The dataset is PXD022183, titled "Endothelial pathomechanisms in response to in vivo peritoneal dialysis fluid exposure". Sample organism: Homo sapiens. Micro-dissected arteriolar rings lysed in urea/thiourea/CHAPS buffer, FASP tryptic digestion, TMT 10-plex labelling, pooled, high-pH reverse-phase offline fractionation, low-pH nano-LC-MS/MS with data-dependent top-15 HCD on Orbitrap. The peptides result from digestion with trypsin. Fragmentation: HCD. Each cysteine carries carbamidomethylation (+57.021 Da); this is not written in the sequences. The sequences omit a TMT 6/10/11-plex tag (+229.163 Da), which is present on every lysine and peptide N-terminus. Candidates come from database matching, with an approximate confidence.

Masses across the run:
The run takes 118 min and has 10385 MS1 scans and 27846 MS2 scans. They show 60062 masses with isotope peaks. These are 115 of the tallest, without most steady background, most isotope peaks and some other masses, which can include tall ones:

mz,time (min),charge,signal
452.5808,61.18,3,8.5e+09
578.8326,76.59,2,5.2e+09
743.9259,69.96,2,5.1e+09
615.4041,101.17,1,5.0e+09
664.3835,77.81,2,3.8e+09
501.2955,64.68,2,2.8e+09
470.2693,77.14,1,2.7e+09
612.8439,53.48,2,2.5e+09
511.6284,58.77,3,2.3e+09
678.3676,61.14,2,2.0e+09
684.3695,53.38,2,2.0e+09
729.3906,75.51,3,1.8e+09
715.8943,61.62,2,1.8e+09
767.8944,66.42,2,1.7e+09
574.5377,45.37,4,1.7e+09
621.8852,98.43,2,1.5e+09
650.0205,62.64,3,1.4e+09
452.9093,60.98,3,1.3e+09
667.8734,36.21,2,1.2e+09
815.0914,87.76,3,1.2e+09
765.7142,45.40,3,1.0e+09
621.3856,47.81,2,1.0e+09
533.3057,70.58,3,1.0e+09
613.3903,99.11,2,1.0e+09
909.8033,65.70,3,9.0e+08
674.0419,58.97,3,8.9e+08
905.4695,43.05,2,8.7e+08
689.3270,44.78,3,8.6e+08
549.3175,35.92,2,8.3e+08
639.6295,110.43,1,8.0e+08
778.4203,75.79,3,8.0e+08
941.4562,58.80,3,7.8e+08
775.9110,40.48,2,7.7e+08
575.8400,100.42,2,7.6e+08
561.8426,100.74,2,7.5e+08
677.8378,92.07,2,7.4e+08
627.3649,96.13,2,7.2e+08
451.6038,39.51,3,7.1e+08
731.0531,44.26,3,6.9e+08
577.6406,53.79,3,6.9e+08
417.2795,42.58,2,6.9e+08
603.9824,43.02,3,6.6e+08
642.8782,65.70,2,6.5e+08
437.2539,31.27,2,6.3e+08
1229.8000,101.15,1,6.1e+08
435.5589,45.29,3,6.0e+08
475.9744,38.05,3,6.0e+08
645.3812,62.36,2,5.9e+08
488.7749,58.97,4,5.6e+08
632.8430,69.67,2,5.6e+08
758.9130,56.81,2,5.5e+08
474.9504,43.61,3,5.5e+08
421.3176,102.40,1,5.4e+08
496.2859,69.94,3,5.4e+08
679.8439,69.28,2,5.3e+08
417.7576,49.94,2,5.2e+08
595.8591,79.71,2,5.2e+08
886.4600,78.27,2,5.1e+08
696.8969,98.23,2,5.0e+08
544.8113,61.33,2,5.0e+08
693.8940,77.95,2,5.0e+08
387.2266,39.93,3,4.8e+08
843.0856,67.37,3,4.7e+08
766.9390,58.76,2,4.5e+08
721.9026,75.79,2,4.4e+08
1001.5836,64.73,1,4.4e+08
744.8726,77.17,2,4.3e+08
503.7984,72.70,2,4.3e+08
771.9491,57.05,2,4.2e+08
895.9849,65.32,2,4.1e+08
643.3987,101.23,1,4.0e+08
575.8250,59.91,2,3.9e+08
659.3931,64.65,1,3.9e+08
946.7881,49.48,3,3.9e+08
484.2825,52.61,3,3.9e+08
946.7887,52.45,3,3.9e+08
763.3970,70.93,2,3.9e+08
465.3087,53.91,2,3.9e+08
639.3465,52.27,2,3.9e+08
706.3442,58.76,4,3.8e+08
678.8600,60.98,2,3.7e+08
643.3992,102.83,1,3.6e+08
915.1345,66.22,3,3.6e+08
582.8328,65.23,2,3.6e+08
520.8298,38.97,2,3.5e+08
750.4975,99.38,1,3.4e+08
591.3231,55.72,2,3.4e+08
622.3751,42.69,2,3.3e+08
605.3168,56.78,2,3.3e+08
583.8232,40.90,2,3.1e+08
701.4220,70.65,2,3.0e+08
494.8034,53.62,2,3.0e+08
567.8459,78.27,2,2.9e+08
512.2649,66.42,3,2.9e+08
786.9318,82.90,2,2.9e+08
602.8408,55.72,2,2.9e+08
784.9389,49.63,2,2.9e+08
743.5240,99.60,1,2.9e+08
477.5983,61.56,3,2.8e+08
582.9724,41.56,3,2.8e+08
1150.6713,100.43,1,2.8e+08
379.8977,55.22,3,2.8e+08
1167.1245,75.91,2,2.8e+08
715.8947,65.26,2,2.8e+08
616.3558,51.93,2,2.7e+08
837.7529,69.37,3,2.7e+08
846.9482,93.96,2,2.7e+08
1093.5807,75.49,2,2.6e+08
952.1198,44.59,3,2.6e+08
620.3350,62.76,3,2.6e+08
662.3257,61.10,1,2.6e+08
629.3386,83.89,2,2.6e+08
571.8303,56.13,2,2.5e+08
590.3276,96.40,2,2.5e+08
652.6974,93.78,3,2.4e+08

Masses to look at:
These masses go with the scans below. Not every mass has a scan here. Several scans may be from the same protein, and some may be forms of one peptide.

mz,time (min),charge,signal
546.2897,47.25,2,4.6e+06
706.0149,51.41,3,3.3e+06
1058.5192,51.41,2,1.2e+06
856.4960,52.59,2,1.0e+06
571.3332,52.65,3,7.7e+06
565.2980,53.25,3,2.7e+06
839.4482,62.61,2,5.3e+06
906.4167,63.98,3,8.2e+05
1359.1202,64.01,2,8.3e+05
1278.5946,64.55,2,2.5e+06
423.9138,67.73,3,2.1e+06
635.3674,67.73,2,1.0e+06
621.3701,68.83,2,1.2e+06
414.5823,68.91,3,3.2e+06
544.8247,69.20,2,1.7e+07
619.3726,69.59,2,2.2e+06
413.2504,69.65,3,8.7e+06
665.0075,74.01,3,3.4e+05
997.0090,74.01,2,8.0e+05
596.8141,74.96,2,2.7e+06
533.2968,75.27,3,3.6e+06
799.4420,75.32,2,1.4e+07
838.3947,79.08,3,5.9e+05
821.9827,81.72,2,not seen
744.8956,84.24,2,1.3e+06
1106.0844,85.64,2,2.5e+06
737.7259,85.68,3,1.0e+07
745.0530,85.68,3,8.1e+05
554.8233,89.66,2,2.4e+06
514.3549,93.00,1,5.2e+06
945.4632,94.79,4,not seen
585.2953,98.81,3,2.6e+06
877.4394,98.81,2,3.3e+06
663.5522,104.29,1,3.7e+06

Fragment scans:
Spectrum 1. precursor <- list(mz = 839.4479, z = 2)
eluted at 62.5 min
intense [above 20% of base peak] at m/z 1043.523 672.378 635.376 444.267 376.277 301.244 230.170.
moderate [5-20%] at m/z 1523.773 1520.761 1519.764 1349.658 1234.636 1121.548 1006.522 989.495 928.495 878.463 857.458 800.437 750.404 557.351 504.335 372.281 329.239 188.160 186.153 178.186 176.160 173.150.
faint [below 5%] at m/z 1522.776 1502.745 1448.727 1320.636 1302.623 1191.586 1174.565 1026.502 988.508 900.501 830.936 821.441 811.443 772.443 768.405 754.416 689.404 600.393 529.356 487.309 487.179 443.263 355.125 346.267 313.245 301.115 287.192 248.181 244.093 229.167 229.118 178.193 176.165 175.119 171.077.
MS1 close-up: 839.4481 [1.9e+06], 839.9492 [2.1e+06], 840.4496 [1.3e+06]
Peptide: VDIDQGADMQK, 0.99
From: Integrin alpha-7 (ITGA7, Q13683)
Ion assignments: {"whole tag": 230.170, "b2+": 444.267, "b4+": 672.378, "y3+": 635.376, "b8+": 1043.523, "y1+": 376.277, "a1+": 301.244, "b1+": 329.239, "y6+": 878.463, "y2+": 504.335, "y7-NH3+": 989.495, "b5+": 800.437, "y4+": 750.404, "b3+": 557.351, "b6+": 857.458, "y8+": 1121.548, "b7+": 928.495, "y7+": 1006.522, "y10+": 1349.658, "y9+": 1234.636, "y2-NH3+": 487.309, "b9+": 1174.565, "a3+": 529.356, "a7+": 900.501, "b10+": 1302.623, "a5+": 772.443, "y5+": 821.441, "int DQ": 244.093, "int DQG": 301.115, "y7-H2O+": 988.508, "int DI": 229.118, "b8-NH3+": 1026.502, "parent-NH3++": 830.936}

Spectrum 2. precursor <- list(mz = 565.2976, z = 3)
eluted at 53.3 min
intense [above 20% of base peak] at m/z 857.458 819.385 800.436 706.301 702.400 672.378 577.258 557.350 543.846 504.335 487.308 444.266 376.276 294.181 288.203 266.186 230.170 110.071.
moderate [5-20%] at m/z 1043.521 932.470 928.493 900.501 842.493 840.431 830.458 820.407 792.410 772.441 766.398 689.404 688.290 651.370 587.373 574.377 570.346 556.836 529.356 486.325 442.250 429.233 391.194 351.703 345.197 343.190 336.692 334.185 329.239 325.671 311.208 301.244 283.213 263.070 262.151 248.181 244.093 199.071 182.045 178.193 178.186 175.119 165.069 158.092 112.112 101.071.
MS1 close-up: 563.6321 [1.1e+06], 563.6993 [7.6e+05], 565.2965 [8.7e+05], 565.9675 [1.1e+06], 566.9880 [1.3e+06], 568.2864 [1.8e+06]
Relative to scan 1, this peptide measures about 15.99 Da heavier. The peaks in common include scan 1's b3+, b4+, b5+, b6+, b7+, b8+, y1+ and y2+. Shifted by that mass: that scan's y3+ to 651.370, y4+ to 766.398.
Peptide: VDIDQGADM[Oxidation]QK, 0.99
From: Integrin alpha-7 (ITGA7, Q13683)
Ion assignments: {"b4+": 672.378, "y1+": 376.276, "b2+": 444.266, "whole tag": 230.170, "b3+": 557.350, "y2+": 504.335, "y2-NH3+": 487.308, "b6+": 857.458, "y4-CH4SO+": 702.400, "b5+": 800.436, "y3-CH4SO+": 587.373, "b1+": 329.239, "y4+": 766.398, "Imm-Q": 101.071, "b8+": 1043.521, "int GAD": 244.093, "a7+": 900.501, "b6-NH3+": 840.431, "y5-NH3+": 820.407, "a5+": 772.441, "y3+": 651.370, "b7+": 928.493, "y6-CH4SO+": 830.458, "a1+": 301.244, "y2-H2O+": 486.325, "a3+": 529.356}

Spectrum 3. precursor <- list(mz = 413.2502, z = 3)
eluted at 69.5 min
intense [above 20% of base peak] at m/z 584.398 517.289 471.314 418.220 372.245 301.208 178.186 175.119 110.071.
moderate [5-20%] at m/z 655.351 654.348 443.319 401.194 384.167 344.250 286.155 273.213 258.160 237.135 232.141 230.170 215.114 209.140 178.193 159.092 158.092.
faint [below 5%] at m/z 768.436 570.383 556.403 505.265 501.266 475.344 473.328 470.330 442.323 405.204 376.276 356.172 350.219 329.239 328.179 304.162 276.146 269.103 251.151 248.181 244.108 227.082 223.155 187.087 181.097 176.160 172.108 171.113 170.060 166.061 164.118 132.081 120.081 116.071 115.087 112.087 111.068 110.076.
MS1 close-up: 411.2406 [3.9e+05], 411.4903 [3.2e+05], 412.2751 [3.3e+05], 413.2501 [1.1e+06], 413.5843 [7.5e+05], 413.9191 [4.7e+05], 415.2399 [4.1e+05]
Peptide: AAVLHVWGR, 0.99
From: Integrin alpha-7 (ITGA7, Q13683)
Ion assignments: {"Imm-H": 110.071, "b2+": 372.245, "b3+": 471.314, "y3+": 418.220, "b4+": 584.398, "y4+": 517.289, "y1+": 175.119, "b1+": 301.208, "a3+": 443.319, "int HV-CO": 209.140, "a2+": 344.250, "Imm-W": 159.092, "whole tag": 230.170, "int HV": 237.135, "y3-NH3+": 401.194, "y2+": 232.141, "y5+": 654.348, "y1-NH3+": 158.092, "int VW": 286.155, "int VW-CO": 258.160, "y2-NH3+": 215.114, "a1+": 273.213, "a4+": 556.403, "int LH": 251.151, "int VLH": 350.219, "Imm-R-NH3": 112.087, "int LH-CO": 223.155, "int WG": 244.108, "int AV": 171.113}

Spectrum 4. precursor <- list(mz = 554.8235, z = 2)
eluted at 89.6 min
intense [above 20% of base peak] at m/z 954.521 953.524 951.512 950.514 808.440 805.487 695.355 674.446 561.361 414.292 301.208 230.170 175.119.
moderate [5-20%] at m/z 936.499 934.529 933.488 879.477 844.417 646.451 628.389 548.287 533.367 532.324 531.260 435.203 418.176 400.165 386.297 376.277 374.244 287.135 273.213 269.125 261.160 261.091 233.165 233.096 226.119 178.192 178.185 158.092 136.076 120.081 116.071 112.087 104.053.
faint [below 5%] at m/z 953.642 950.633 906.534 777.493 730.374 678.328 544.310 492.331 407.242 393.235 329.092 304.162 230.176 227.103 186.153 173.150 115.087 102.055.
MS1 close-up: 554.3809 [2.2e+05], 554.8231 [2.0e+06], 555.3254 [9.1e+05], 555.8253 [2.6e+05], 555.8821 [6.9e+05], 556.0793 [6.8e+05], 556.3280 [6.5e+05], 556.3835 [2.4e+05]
Peptide: AIFLMER, 0.99
From: Prostacyclin synthase (PTGIS, Q16647)
Ion assignments: {"y1+": 175.119, "b3+": 561.361, "b4+": 674.446, "whole tag": 230.170, "b2+": 414.292, "b1+": 301.208, "b5+": 805.487, "y6+": 808.440, "y5+": 695.355, "y3-NH3+": 418.176, "Imm-F": 120.081, "a1+": 273.213, "int IF": 261.160, "y1-NH3+": 158.092, "y2-NH3+": 287.135, "Imm-M": 104.053, "a2+": 386.297, "a4+": 646.451, "int ME": 261.091, "a3+": 533.367, "b6+": 934.529, "y4+": 548.287, "Imm-R-NH3": 112.087, "y3+": 435.203, "int IF-CO": 233.165, "int ME-CO": 233.096, "int IFL": 374.244, "y4-NH3+": 531.260, "Imm-E": 102.055, "y2+": 304.162, "a5+": 777.493, "a6+": 906.534, "y5-NH3+": 678.328}

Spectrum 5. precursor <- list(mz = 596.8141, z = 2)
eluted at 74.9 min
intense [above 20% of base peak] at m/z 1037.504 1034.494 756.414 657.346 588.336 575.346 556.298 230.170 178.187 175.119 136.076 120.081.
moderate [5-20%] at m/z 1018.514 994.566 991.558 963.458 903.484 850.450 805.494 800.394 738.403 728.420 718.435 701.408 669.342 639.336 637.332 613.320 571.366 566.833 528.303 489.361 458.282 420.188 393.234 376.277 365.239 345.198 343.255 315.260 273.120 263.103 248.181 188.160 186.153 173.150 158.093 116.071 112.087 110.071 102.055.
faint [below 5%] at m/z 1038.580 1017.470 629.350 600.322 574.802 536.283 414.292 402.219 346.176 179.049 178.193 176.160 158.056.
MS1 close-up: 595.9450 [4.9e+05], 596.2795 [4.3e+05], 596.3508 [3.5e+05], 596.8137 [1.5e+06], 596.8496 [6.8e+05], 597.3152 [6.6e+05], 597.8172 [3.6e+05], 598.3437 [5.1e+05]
Peptide: YYTVFDR, 0.99
From: Cathepsin D (CTSD, P07339)
Ion assignments: {"y1+": 175.119, "whole tag": 230.170, "b3+": 657.346, "Imm-F": 120.081, "Imm-Y": 136.076, "b4+": 756.414, "b2+": 556.298, "y1-NH3+": 158.093, "b1+": 393.234, "y3-NH3+": 420.188, "y6+": 800.394, "b6+": 1018.514, "y2-NH3+": 273.120, "a1+": 365.239, "b3-H2O+": 639.336, "b5+": 903.484, "Imm-R-NH3": 112.087, "y5+": 637.332, "a4+": 728.420, "int FD": 263.103, "b4-H2O+": 738.403, "a2+": 528.303, "y4+": 536.283, "a3+": 629.350}

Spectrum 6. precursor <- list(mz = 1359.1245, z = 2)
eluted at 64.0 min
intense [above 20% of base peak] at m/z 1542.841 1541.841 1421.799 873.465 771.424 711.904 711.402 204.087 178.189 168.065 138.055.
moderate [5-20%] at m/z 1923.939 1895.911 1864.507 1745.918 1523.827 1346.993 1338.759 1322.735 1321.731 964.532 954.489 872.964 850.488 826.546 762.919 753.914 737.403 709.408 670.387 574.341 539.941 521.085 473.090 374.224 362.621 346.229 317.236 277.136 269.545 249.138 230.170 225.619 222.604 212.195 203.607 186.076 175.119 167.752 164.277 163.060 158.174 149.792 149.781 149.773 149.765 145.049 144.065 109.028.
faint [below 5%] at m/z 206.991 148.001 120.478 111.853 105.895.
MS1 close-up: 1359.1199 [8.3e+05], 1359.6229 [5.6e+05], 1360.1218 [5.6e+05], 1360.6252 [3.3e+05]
Peptide: GSLSYLN[Glycan:HexNAc2Hex6]VTR, 0.90
From: Cathepsin D (CTSD, P07339)
Ion assignments: {"HexNAc fragment oxonium": 138.055, "Y1+ isotope": 1542.841, "Y1+": 1541.841, "HexNAc oxonium": 204.087, "HexNAc-2H2O oxonium": 168.065, "Y1++": 771.424, "Y2++ isotope": 873.465, "HexNAc-H2O oxonium": 186.076, "b5+": 737.403, "Y2++": 872.964, "b7+": 964.532, "b2+": 374.224, "Y0+": 1338.759, "whole tag": 230.170, "b4+": 574.341, "y1+": 175.119, "a5+": 709.408, "HexNAc fragment oxonium": 144.065, "b6+": 850.488, "a2+": 346.229}

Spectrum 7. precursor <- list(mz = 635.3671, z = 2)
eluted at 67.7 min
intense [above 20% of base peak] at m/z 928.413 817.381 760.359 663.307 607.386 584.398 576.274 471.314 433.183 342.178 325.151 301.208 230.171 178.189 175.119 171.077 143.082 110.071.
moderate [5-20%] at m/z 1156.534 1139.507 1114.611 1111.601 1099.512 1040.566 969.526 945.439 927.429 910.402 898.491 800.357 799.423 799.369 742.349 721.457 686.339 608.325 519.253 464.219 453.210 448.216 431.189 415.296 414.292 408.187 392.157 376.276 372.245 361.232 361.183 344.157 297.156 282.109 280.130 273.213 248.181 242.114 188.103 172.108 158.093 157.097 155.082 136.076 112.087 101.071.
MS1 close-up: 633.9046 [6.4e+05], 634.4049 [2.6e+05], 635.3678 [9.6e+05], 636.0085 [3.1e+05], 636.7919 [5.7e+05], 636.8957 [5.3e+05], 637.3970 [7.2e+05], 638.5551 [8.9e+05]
Relative to scan 3, the neutral mass is about 31.99 Da heavier. Recurring here: scan 3's b1+, b2+, b3+, b4+ and y1+. Shifted by that mass: scan 3's y5+ to 686.339.
Peptide: AAVLHVW[Dioxidation]GR, 0.90
From: Integrin alpha-7 (ITGA7, Q13683)
Ion assignments: {"whole tag": 230.171, "y1+": 175.119, "b3+": 471.314, "b4+": 584.398, "y3-NH3+": 433.183, "b1+": 301.208, "Imm-H": 110.071, "b2+": 372.245, "y1-NH3+": 158.093, "y8+": 969.526, "a1+": 273.213, "b5++": 361.232, "b5+": 721.457, "y5+": 686.339, "y6+": 799.423, "y7+": 898.491, "Imm-R-NH3": 112.087}

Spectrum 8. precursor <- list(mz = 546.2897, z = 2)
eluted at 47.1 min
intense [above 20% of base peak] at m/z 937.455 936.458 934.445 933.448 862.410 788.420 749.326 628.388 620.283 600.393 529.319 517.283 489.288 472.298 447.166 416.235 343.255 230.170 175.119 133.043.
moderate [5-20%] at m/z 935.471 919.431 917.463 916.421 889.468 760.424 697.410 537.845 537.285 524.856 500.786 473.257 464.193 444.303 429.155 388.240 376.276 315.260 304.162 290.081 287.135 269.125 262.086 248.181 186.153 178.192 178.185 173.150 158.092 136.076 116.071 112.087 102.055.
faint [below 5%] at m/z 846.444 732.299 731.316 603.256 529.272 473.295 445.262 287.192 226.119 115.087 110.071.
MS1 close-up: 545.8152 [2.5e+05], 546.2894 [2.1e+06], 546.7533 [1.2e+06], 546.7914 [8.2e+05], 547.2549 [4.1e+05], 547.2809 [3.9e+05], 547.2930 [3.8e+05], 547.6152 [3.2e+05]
Peptide: LEGVCER, 0.99
From: EMILIN-1 (EMILIN1, Q9Y6C2)
Ion assignments: {"y1+": 175.119, "whole tag": 230.170, "b3+": 529.319, "b4+": 628.388, "y5+": 620.283, "a4+": 600.393, "y6+": 749.326, "b5+": 788.420, "b2+": 472.298, "b1+": 343.255, "Imm-C(cam)": 133.043, "y3-NH3+": 447.166, "a1+": 315.260, "y1-NH3+": 158.092, "b6+": 917.463, "a5+": 760.424, "y2+": 304.162, "a6+": 889.468, "y2-NH3+": 287.135, "Imm-R-NH3": 112.087, "parent-H2O++": 537.285, "y3+": 464.193, "a2+": 444.303, "Imm-E": 102.055, "y5-NH3+": 603.256, "y6-H2O+": 731.316, "y6-NH3+": 732.299}

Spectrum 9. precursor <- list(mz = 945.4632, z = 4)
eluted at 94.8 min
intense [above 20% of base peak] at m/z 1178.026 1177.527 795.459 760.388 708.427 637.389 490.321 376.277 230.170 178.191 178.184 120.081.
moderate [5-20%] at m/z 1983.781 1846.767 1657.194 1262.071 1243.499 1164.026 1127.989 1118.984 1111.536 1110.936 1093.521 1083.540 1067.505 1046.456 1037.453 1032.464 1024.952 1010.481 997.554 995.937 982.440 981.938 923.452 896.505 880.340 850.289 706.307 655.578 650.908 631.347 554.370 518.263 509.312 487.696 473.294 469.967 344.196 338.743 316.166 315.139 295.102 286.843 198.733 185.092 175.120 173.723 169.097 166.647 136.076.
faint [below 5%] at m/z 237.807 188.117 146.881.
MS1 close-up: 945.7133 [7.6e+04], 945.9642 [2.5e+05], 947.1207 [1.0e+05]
Peptide: AGCLEYSTPQGQDCGHTYVPAFITTSAFNK, 0.99
From: Somatomedin-B and thrombospondin type-1 domain-containing protein (SBSPON, Q8IVN8)
Ion assignments: {"y3+": 637.389, "y2+": 490.321, "b19++ isotope": 1178.026, "Imm-F": 120.081, "b5+": 760.388, "whole tag": 230.170, "y4+": 708.427, "y5+": 795.459, "b19++": 1177.527, "y1+": 376.277, "int PAF": 316.166, "b8+": 1111.536, "Imm-Y": 136.076, "b7+": 1010.481, "b4+": 631.347, "int PA": 169.097, "b6+": 923.452, "b16++": 995.937, "y6+": 896.505, "b17-H2O++": 1037.453, "b18-H2O++": 1118.984, "b8-H2O+": 1093.521, "b18++": 1127.989, "b3+": 518.263, "b17++": 1046.456, "a8+": 1083.540, "y7+": 997.554, "y2-NH3+": 473.294}

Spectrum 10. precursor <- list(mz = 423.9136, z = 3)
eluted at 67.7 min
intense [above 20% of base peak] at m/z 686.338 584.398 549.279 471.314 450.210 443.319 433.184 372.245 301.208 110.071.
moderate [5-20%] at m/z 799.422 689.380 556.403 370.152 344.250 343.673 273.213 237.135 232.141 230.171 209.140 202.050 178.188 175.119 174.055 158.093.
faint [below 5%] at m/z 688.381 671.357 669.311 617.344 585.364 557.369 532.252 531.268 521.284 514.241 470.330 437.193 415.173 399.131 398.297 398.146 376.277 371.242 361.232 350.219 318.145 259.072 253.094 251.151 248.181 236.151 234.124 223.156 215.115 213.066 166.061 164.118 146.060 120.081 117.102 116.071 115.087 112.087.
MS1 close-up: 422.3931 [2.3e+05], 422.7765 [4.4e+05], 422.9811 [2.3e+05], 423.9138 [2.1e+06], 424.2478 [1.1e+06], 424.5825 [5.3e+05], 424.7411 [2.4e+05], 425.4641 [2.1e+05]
Same neutral mass as scan 7, in a different charge state and at about the same time. Shared peaks include that scan's b1+, b2+, b3+, b4+, b5++, y1+, y5+ and y6+.
Peptide: AAVLHVW[Dioxidation]GR, 0.90
From: Integrin alpha-7 (ITGA7, Q13683)
Ion assignments: {"b2+": 372.245, "b3+": 471.314, "Imm-H": 110.071, "y4+": 549.279, "y3-NH3+": 433.184, "b4+": 584.398, "b1+": 301.208, "a3+": 443.319, "y3+": 450.210, "y5+": 686.338, "y1+": 175.119, "a2+": 344.250, "int HV-CO": 209.140, "whole tag": 230.171, "y1-NH3+": 158.093, "y5++": 343.673, "int HV": 237.135, "y2+": 232.141, "a1+": 273.213, "a4+": 556.403, "y6+": 799.422, "int VW[Dioxidation]": 318.145, "y2-NH3+": 215.115, "Imm-R-NH3": 112.087, "int LH": 251.151, "y5-NH3+": 669.311, "y4-NH3+": 532.252, "int LH-CO": 223.156, "int VLH": 350.219, "b5++": 361.232, "y4-H2O+": 531.268}

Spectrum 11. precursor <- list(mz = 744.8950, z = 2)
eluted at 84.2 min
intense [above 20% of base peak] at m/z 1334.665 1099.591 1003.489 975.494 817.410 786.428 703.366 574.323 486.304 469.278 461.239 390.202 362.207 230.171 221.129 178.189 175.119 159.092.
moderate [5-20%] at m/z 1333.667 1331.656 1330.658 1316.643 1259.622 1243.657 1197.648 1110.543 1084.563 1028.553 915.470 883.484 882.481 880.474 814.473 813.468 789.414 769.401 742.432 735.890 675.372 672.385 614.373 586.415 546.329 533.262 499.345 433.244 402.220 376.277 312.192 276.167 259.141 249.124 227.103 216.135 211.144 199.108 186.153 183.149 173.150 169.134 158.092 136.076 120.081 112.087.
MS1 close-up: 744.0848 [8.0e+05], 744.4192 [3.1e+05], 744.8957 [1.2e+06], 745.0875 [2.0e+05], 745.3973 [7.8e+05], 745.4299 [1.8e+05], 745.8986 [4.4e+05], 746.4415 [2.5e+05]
Peptide: CALENWPLTR, 0.99
From: Somatomedin-B and thrombospondin type-1 domain-containing protein (SBSPON, Q8IVN8)
Ion assignments: {"b5+": 817.410, "whole tag": 230.171, "y1+": 175.119, "b4+": 703.366, "Imm-W": 159.092, "b1+": 390.202, "b2+": 461.239, "y6+": 786.428, "b3+": 574.323, "b6+": 1003.489, "a1+": 362.207, "y4+": 486.304, "y4-NH3+": 469.278, "a6+": 975.494, "y9+": 1099.591, "y2-NH3+": 259.141, "int PL": 211.144, "y5+": 672.385, "y8+": 1028.553, "y1-NH3+": 158.092, "a2+": 433.244, "y7+": 915.470, "int PLT": 312.192, "int PL-CO": 183.149, "a3+": 546.329, "a5+": 789.414, "y6-NH3+": 769.401, "parent-H2O++": 735.890, "Imm-R-NH3": 112.087, "y2+": 276.167, "a4+": 675.372}

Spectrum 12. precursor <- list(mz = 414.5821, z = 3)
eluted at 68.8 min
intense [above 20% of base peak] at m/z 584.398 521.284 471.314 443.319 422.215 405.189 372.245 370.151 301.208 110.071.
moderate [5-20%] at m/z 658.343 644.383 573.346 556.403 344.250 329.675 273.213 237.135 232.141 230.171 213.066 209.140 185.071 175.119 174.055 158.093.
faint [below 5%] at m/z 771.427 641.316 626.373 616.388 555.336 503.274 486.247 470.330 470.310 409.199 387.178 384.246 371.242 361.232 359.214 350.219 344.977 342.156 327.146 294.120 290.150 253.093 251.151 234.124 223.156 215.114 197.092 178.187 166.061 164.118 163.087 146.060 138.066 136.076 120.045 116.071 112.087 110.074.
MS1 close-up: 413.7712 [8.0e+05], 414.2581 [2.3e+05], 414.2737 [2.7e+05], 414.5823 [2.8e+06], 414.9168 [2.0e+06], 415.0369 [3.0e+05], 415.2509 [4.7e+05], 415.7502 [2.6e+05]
Relative to scan 3, this peptide measures about 4.00 Da heavier. Shared peaks include scan 3's b1+, b2+, b3+, b4+, y1+ and y2+. Shifted by that mass: scan 3's y3+ to 422.215, y4+ to 521.284, y5+ to 658.343.
Peptide: AAVLHVW[Trp->Kynurenin]GR, 0.90
From: Integrin alpha-7 (ITGA7, Q13683)
Ion assignments: {"b3+": 471.314, "Imm-H": 110.071, "b2+": 372.245, "y4+": 521.284, "b4+": 584.398, "y3+": 422.215, "b1+": 301.208, "y3-NH3+": 405.189, "a3+": 443.319, "y1+": 175.119, "a2+": 344.250, "int HV-CO": 209.140, "y5+": 658.343, "whole tag": 230.171, "y2+": 232.141, "int HV": 237.135, "y1-NH3+": 158.093, "a1+": 273.213, "a4+": 556.403, "y5++": 329.675, "int LH": 251.151, "y6+": 771.427, "y4-H2O+": 503.274, "y2-NH3+": 215.114, "Imm-R-NH3": 112.087, "int VLH": 350.219, "int VW[Trp->Kynurenin]": 290.150, "b5++": 361.232, "int LH-CO": 223.156, "y5-NH3+": 641.316}

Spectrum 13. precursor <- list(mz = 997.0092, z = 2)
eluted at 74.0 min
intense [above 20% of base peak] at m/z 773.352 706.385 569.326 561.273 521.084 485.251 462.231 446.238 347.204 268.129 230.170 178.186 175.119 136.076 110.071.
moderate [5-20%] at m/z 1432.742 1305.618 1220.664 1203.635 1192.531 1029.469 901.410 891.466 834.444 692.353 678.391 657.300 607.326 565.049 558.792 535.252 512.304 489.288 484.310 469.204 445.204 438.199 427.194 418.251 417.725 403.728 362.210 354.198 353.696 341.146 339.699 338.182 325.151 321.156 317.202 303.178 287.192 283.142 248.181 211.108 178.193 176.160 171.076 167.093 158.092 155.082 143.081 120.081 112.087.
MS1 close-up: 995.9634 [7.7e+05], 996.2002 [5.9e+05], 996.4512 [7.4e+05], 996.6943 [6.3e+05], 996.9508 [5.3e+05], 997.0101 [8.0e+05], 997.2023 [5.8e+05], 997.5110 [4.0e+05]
Peptide: SEDPDQQYLILN[Deamidated]TAR, 0.99
From: Vacuolar protein sorting-associated protein 35 (VPS35, Q96QK1)
Ion assignments: {"y3+": 347.204, "b3+": 561.273, "y1+": 175.119, "whole tag": 230.170, "Imm-Y": 136.076, "y4+": 462.231, "b5+": 773.352, "y12+": 1432.742, "b7+": 1029.469, "y1-NH3+": 158.092, "b9+": 1305.618, "b8+": 1192.531, "b1+": 317.202, "y10+": 1220.664, "a2+": 418.251, "y4-NH3+": 445.204, "b6+": 901.410, "y10-NH3+": 1203.635, "int PDQ": 341.146, "Imm-R-NH3": 112.087, "int PDQQ": 469.204}

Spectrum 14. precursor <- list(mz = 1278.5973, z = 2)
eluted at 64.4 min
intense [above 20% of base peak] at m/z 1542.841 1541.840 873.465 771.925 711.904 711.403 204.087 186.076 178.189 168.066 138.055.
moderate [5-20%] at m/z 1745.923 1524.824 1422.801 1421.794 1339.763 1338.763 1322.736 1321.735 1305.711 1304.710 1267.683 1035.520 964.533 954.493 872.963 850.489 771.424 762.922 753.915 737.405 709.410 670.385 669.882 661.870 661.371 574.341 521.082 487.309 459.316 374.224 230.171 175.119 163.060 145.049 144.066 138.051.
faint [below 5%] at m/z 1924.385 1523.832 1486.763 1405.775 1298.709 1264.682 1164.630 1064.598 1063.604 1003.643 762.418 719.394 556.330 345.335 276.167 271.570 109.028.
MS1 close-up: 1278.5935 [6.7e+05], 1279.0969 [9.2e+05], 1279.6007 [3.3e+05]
Peptide: GSLSYLN[Glycan:HexNAc2Hex5]VTR at M+1, 0.90
From: Cathepsin D (CTSD, P07339)
Ion assignments: {"HexNAc fragment oxonium": 138.055, "Y1+ isotope": 1542.841, "HexNAc oxonium": 204.087, "HexNAc-2H2O oxonium": 168.066, "Y1+": 1541.840, "Y1++ isotope": 771.925, "Y2++ isotope": 873.465, "HexNAc-H2O oxonium": 186.076, "b4+": 574.341, "Y1++": 771.424, "b5+": 737.405, "Y2++": 872.963, "y1+": 175.119, "Y0+ isotope": 1339.763, "b6+": 850.489, "whole tag": 230.171, "a5+": 709.410, "HexNAc fragment oxonium": 144.066, "b3+": 487.309, "b2+": 374.224, "b7+": 964.533, "Y0++ isotope": 670.385, "Y0++": 669.882, "a3+": 459.316, "Y0+": 1338.763, "b8+ isotope": 1064.598, "b5-H2O+": 719.394, "y2+": 276.167, "b4-H2O+": 556.330, "b8+": 1063.604}

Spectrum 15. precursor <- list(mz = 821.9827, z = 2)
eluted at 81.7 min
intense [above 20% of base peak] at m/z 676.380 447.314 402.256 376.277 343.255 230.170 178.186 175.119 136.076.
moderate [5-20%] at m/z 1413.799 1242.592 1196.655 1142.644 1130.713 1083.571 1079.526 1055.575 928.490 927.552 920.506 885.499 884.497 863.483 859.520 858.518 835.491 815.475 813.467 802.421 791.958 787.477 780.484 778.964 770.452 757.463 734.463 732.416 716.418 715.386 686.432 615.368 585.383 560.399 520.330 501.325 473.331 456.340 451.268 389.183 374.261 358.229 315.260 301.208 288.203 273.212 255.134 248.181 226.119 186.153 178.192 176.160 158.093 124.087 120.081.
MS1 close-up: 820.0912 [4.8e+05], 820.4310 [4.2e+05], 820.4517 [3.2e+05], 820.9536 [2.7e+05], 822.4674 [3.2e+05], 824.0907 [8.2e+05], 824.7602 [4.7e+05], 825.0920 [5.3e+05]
Peptide: ATVNTFGYIAK, 0.99
From: Splicing factor 3B subunit 1 (SF3B1, O75533)
Ion assignments: {"whole tag": 230.170, "y1+": 376.277, "b2+": 402.256, "y2+": 447.314, "Imm-Y": 136.076, "b4+": 615.368, "b1+": 301.208, "y5+": 780.484, "b7+": 920.506, "b5+": 716.418, "y3+": 560.399, "b8+": 1083.571, "b9+": 1196.655, "y6+": 927.552, "a1+": 273.212, "a3+": 473.331, "y8+": 1142.644, "b3+": 501.325, "parent-NH3++": 813.467, "a8+": 1055.575, "b6+": 863.483, "a2+": 374.261, "Imm-F": 120.081, "a6+": 835.491}

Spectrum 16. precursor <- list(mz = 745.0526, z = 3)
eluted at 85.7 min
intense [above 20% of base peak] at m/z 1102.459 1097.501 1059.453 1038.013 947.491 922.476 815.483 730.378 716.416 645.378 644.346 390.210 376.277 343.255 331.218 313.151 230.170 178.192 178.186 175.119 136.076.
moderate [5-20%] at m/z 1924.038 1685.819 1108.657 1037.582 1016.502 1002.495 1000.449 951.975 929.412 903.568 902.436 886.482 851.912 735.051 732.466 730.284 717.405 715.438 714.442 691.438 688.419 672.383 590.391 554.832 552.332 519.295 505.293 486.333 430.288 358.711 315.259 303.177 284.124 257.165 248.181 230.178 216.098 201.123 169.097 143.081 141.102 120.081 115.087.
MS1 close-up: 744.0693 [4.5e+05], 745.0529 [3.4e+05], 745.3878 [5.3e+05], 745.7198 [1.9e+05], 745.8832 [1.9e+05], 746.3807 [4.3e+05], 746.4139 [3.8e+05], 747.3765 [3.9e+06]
Peptide: not identified

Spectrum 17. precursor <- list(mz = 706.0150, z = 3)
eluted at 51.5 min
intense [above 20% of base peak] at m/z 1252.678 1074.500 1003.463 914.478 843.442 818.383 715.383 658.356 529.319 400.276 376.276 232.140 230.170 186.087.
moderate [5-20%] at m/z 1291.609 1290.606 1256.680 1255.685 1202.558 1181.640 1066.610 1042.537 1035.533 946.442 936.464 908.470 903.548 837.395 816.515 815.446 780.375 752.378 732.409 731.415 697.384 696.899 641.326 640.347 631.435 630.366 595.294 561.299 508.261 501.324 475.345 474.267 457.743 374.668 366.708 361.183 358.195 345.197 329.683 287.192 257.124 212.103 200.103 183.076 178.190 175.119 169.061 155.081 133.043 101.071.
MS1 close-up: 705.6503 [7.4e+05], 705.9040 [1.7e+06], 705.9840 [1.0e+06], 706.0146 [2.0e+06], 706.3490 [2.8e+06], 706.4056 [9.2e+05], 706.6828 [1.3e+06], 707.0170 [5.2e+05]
Peptide: GLEEGQAQAGQCPSLEGR, 0.99
From: EMILIN-1 (EMILIN1, Q9Y6C2)
Ion assignments: {"b4+": 658.356, "b6+": 843.442, "b3+": 529.319, "y9+": 1003.463, "y10+": 1074.500, "b5+": 715.383, "whole tag": 230.170, "y7+": 818.383, "y2+": 232.140, "b2+": 400.276, "int GQ": 186.087, "b7+": 914.478, "a6+": 815.446, "int QA": 200.103, "b8+": 1042.537, "Imm-Q": 101.071, "y3+": 361.183, "y5+": 561.299, "y6++": 329.683, "y1+": 175.119, "int GQA": 257.124, "y11+": 1202.558, "a4+": 630.366, "b4-H2O+": 640.347, "y8+": 946.442, "y4+": 474.267, "Imm-C(cam)": 133.043, "b1+": 287.192, "y6-NH3+": 641.326, "a3+": 501.324}
Probably co-isolated: DYSGQGVVK, 2+, precursor 705.90. Ions: y1+ 376.276, y2+ 475.345, b2+ 508.261, b3+ 595.294, y4+ 631.435, b5+ 780.375, y6+ 816.515, b6+ 837.395, y7+ 903.548, b7+ 936.464, b8+ 1035.533, y8+ 1066.610

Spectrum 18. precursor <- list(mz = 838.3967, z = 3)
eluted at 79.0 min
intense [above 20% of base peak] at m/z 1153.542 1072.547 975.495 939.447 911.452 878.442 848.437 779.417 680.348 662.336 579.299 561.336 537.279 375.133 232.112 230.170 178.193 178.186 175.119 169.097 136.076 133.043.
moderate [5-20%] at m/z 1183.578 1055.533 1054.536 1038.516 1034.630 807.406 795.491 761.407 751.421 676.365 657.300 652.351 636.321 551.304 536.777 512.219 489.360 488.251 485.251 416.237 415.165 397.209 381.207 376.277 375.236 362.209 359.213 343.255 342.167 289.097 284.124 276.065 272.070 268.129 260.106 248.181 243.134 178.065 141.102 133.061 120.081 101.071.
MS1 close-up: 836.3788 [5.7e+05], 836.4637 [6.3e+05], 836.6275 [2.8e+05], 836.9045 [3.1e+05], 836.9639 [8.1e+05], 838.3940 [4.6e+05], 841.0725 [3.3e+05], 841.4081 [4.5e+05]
Peptide: EGYTVCVDCQPPAMN[Deamidated]SVSLR, 0.99
From: Somatomedin-B and thrombospondin type-1 domain-containing protein (SBSPON, Q8IVN8)
Ion assignments: {"y10+": 1072.547, "b4+": 680.348, "b5+": 779.417, "y5+": 561.336, "y9+": 975.495, "y1+": 175.119, "whole tag": 230.170, "Imm-C(cam)": 133.043, "b3+": 579.299, "b6+": 939.447, "int VC-CO": 232.112, "b4-H2O+": 662.336, "a6+": 911.452, "b8+": 1153.542, "Imm-Y": 136.076, "y8+": 878.442, "int CVD": 375.133, "y10++ isotope": 537.279, "int PA": 169.097, "y10++": 536.777, "a3+": 551.304, "a5+": 751.421, "a4+": 652.351, "y6+": 676.365, "b1+": 359.213, "y9++": 488.251, "b5-H2O+": 761.407, "int VC": 260.106, "int PAMN[Deamidated]": 415.165, "b2+": 416.237, "int PA-CO": 141.102, "y11-NH3+": 1183.578, "int DC": 276.065, "y7+": 807.406, "y3+": 375.236, "int CQ": 289.097, "Imm-Q": 101.071, "b7+": 1038.516, "int PPAMN[Deamidated]": 512.219, "y10-H2O+": 1054.536}

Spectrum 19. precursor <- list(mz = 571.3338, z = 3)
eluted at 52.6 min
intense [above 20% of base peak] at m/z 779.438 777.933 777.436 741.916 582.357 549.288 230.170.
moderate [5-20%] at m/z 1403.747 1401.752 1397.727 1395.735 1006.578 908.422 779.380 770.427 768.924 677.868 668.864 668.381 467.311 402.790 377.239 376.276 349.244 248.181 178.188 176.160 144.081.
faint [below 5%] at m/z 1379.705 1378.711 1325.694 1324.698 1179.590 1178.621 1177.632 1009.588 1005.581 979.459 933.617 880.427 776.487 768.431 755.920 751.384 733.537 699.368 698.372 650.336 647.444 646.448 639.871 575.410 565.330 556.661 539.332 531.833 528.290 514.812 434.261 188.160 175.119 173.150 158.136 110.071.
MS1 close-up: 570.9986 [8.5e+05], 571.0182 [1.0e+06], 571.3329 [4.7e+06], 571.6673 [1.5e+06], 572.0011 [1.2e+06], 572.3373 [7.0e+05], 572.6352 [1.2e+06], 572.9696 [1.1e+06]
Peptide: FGDTEEAKK, 0.99
From: Alpha-1-antitrypsin (SERPINA1, P01009)
Ion assignments: {"whole tag": 230.170, "y6++": 582.357, "b3+": 549.288, "y8++": 668.381, "y3++": 402.790, "y1+": 376.276, "y4++": 467.311, "b1+": 377.239, "b6+": 908.422, "b5+": 779.380, "a1+": 349.244, "b8++": 668.864, "parent-H2O+++": 565.330, "b7+": 979.459, "y7++": 639.871, "a5+": 751.384, "y5++": 531.833, "a6+": 880.427, "y2+": 733.537, "b4+": 650.336, "y4+": 933.617, "b2+": 434.261}

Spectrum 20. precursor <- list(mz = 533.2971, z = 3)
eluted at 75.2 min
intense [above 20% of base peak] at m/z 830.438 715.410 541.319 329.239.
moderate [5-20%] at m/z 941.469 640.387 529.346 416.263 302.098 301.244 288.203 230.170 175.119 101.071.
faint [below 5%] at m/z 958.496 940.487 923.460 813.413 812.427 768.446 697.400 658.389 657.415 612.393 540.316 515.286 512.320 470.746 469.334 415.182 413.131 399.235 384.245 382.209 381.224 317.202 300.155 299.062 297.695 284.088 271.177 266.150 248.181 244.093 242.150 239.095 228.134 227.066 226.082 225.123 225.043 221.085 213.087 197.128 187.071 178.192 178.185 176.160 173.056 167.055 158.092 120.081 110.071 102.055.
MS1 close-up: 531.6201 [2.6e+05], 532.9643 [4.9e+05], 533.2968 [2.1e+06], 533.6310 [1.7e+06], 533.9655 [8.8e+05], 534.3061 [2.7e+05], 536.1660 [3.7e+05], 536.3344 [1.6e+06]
Peptide: VPDVQDGELQLR, 0.99
From: Isoform 3 of Plectin (PLEC, Q15149-3)
Ion assignments: {"b3+": 541.319, "b1+": 329.239, "y6+": 715.410, "y7+": 830.438, "y4+": 529.346, "b4+": 640.387, "whole tag": 230.170, "y1+": 175.119, "y3+": 416.263, "a1+": 301.244, "y8-NH3+": 941.469, "y2+": 288.203, "Imm-Q": 101.071, "int DGE": 302.098, "y5+": 658.389, "y8-H2O++": 470.746, "y3-NH3+": 399.235, "int GE": 187.071, "int LQ": 242.150, "y8+": 958.496, "y1-NH3+": 158.092, "y2-NH3+": 271.177, "y7-H2O+": 812.427, "a4+": 612.393, "int QD": 244.093, "b7-NH3+": 923.460, "int DGEL": 415.182, "b5+": 768.446, "int PD": 213.087, "b7+": 940.487, "Imm-E": 102.055, "int DG": 173.056, "y4-NH3+": 512.320, "int DGE-H2O": 284.088, "y7-NH3+": 813.413, "y6-H2O+": 697.400, "int GEL": 300.155, "int VQ": 228.134}

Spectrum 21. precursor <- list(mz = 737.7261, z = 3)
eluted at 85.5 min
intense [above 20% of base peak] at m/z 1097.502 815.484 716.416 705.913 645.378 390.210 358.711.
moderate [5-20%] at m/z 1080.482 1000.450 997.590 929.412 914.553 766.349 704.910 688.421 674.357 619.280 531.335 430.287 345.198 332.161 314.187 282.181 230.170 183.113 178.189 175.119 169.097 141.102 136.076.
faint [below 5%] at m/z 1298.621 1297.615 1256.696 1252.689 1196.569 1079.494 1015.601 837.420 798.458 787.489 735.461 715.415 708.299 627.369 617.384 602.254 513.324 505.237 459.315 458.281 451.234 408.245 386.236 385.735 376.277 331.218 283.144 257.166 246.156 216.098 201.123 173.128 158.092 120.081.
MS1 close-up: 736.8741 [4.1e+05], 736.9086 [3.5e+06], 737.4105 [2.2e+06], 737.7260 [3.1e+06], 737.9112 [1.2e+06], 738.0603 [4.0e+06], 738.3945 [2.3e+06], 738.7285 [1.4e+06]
Peptide: TVTNAVVTVPAYFNDSQR, 0.99
From: Heat shock cognate 71 kDa protein (HSPA8, P11142)
Ion assignments: {"b5+": 716.416, "y9+": 1097.502, "b4+": 645.378, "b6+": 815.484, "y3+": 390.210, "b8-H2O+": 997.590, "int PA": 169.097, "y1+": 175.119, "b2+": 430.287, "y7+": 929.412, "int VT-H2O": 183.113, "int PA-CO": 141.102, "a5+": 688.421, "int PAY": 332.161, "y8+": 1000.450, "whole tag": 230.170, "y6+": 766.349, "b3+": 531.335, "b7+": 914.553, "y9-NH3+": 1080.482, "Imm-Y": 136.076, "y5+": 619.280, "b1+": 331.218, "a6+": 787.489, "int VT": 201.123, "b3-H2O+": 513.324, "b8+": 1015.601, "y11+ isotope": 1298.621, "b4-H2O+": 627.369, "int PAYFND": 708.299, "y11+": 1297.615, "int VT-CO": 173.128, "Imm-F": 120.081, "y1-NH3+": 158.092, "int TN": 216.098, "y5-NH3+": 602.254, "y9-H2O+": 1079.494, "b6-NH3+": 798.458, "y10+": 1196.569, "a4+": 617.384, "y4+": 505.237}

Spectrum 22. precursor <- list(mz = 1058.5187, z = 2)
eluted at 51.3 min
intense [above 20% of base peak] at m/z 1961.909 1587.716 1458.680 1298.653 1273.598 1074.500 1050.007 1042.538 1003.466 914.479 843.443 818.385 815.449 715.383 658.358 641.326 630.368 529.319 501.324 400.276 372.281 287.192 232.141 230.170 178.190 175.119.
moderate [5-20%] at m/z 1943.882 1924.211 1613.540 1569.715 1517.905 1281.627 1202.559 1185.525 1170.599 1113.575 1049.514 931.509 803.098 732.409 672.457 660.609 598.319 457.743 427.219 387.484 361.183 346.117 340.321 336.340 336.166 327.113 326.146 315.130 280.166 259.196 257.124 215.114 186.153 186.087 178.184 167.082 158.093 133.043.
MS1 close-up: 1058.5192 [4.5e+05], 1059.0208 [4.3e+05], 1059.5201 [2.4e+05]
Same neutral mass as scan 17, in a different charge state and at about the same time. Shared peaks include that scan's b8+, y1+, y2+, y3+, y7+, y9+, y10+ and y11+.
Peptide: GLEEGQAQAGQCPSLEGR, 0.99
From: EMILIN-1 (EMILIN1, Q9Y6C2)
Ion assignments: {"b4+": 658.358, "b6+": 843.443, "b3+": 529.319, "y2+": 232.141, "b8+": 1042.538, "b1+": 287.192, "b2+": 400.276, "whole tag": 230.170, "a2+": 372.281, "b7+": 914.479, "b12+": 1458.680, "y9+": 1003.466, "y10+": 1074.500, "a3+": 501.324, "a6+": 815.449, "y6-NH3+": 641.326, "y12+": 1273.598, "y1+": 175.119, "parent-NH3++": 1050.007, "b5+": 715.383, "y15+": 1587.716, "a4+": 630.368, "b11+": 1298.653, "y7+": 818.385, "y11+": 1202.559, "int PSLE": 427.219, "b9+": 1113.575, "y3+": 361.183, "parent-H2O++": 1049.514, "y2-NH3+": 215.114, "b10+": 1170.599, "y1-NH3+": 158.093, "y15-H2O+": 1569.715, "int GQC": 346.117, "Imm-C(cam)": 133.043, "b11-NH3+": 1281.627, "y11-NH3+": 1185.525, "int GQA": 257.124, "int GQ": 186.087, "a1+": 259.196, "int EGQ": 315.130}

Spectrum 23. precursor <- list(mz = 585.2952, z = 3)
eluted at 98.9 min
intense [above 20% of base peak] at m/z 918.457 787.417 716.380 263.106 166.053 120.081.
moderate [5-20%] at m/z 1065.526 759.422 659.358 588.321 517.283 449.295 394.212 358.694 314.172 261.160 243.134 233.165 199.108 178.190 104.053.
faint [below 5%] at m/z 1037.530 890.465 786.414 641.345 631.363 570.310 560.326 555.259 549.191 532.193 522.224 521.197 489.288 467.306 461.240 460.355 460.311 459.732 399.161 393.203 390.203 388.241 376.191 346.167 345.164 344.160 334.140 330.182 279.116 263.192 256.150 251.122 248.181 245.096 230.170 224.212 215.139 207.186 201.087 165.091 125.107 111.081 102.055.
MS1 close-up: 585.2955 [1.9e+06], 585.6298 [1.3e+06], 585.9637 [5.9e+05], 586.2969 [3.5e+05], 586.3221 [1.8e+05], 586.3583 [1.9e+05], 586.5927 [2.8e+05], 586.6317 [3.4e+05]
Peptide: GTEAAGAMFLEAIPM[Oxidation], 0.95
From: Alpha-1-antitrypsin (SERPINA1, P01009)
Ion assignments: {"y2+": 263.106, "b7+": 787.417, "b6+": 716.380, "b8+": 918.457, "Imm-F": 120.081, "y1+": 166.053, "y2-CH4SO+": 199.108, "b4+": 588.321, "a7+": 759.422, "b9+": 1065.526, "b3+": 517.283, "b5+": 659.358, "Imm-M": 104.053, "int LE": 243.134, "int FL": 261.160, "int FL-CO": 233.165, "int LEA": 314.172, "int FLE": 390.203, "whole tag": 230.170, "int FLEA": 461.240, "int MF": 279.116, "int MF-CO": 251.122, "a4+": 560.326, "a8+": 890.465, "b4-H2O+": 570.310, "a9+": 1037.530, "a3+": 489.288, "a5+": 631.363, "y2-H2O+": 245.096, "int EA": 201.087, "Imm-E": 102.055, "y3+": 376.191, "b2+": 388.241, "b5-H2O+": 641.345, "int LE-CO": 215.139}

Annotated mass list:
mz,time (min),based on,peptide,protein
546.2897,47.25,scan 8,LEGVCER,EMILIN1
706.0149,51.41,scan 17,GLEEGQAQAGQCPSLEGR,EMILIN1
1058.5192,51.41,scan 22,GLEEGQAQAGQCPSLEGR,EMILIN1
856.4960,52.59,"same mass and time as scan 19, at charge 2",FGDTEEAKK,SERPINA1
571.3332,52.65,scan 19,FGDTEEAKK,SERPINA1
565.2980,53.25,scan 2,VDIDQGADM[Oxidation]QK,ITGA7
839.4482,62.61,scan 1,VDIDQGADMQK,ITGA7
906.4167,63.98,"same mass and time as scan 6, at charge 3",GSLSYLN[Glycan:HexNAc2Hex6]VTR,CTSD
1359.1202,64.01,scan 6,GSLSYLN[Glycan:HexNAc2Hex6]VTR,CTSD
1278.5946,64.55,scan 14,GSLSYLN[Glycan:HexNAc2Hex5]VTR at M+1,CTSD
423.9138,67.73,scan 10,AAVLHVW[Dioxidation]GR,ITGA7
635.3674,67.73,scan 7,AAVLHVW[Dioxidation]GR,ITGA7
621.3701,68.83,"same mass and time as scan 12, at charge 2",AAVLHVW[Trp->Kynurenin]GR,ITGA7
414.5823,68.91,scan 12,AAVLHVW[Trp->Kynurenin]GR,ITGA7
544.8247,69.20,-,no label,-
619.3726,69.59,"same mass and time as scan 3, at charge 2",AAVLHVWGR,ITGA7
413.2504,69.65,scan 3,AAVLHVWGR,ITGA7
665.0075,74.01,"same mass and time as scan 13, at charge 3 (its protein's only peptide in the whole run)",SEDPDQQYLILN[Deamidated]TAR,VPS35 (rests on one peptide)
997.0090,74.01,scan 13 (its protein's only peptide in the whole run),SEDPDQQYLILN[Deamidated]TAR,VPS35 (rests on one peptide)
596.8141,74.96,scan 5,YYTVFDR,CTSD
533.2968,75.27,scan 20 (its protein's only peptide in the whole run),VPDVQDGELQLR,PLEC (rests on one peptide)
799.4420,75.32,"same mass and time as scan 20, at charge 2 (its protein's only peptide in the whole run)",VPDVQDGELQLR,PLEC (rests on one peptide)
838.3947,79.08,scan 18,EGYTVCVDCQPPAMN[Deamidated]SVSLR,SBSPON
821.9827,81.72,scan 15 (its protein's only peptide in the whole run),ATVNTFGYIAK,SF3B1 (rests on one peptide)
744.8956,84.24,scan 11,CALENWPLTR,SBSPON
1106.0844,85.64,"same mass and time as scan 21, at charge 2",TVTNAVVTVPAYFNDSQR,HSPA8
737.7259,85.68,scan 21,TVTNAVVTVPAYFNDSQR,HSPA8
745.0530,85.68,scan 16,no label,-
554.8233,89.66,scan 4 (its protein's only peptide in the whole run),AIFLMER,PTGIS (rests on one peptide)
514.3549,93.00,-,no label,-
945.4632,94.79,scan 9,AGCLEYSTPQGQDCGHTYVPAFITTSAFNK,SBSPON
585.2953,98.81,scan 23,GTEAAGAMFLEAIPM[Oxidation],SERPINA1
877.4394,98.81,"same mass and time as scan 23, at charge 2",GTEAAGAMFLEAIPM[Oxidation],SERPINA1
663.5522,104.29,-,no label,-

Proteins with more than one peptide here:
- Scans 1, 2, 3, 7, 10 and 12: 2 peptides of Integrin alpha-7 (ITGA7, Q13683). These scans cover residues 106-116 and 1014-1022 of its 1181 residues.
- Scans 5, 6 and 14: 2 peptides of Cathepsin D (CTSD, P07339). These scans cover residues 257-266 and 393-399 of its 412 residues.
- Scans 8, 17 and 22: 2 peptides of EMILIN-1 (EMILIN1, Q9Y6C2). These scans cover residues 709-726 and 730-736 of its 1016 residues.
- Scans 9, 11 and 18: 3 peptides of Somatomedin-B and thrombospondin type-1 domain-containing protein (SBSPON, Q8IVN8). These scans cover residues 119-148, 181-190 and 197-216 of its 264 residues.
- Scans 19 and 23: 2 peptides of Alpha-1-antitrypsin (SERPINA1, P01009). These scans cover residues 171-179 and 368-382 of its 418 residues.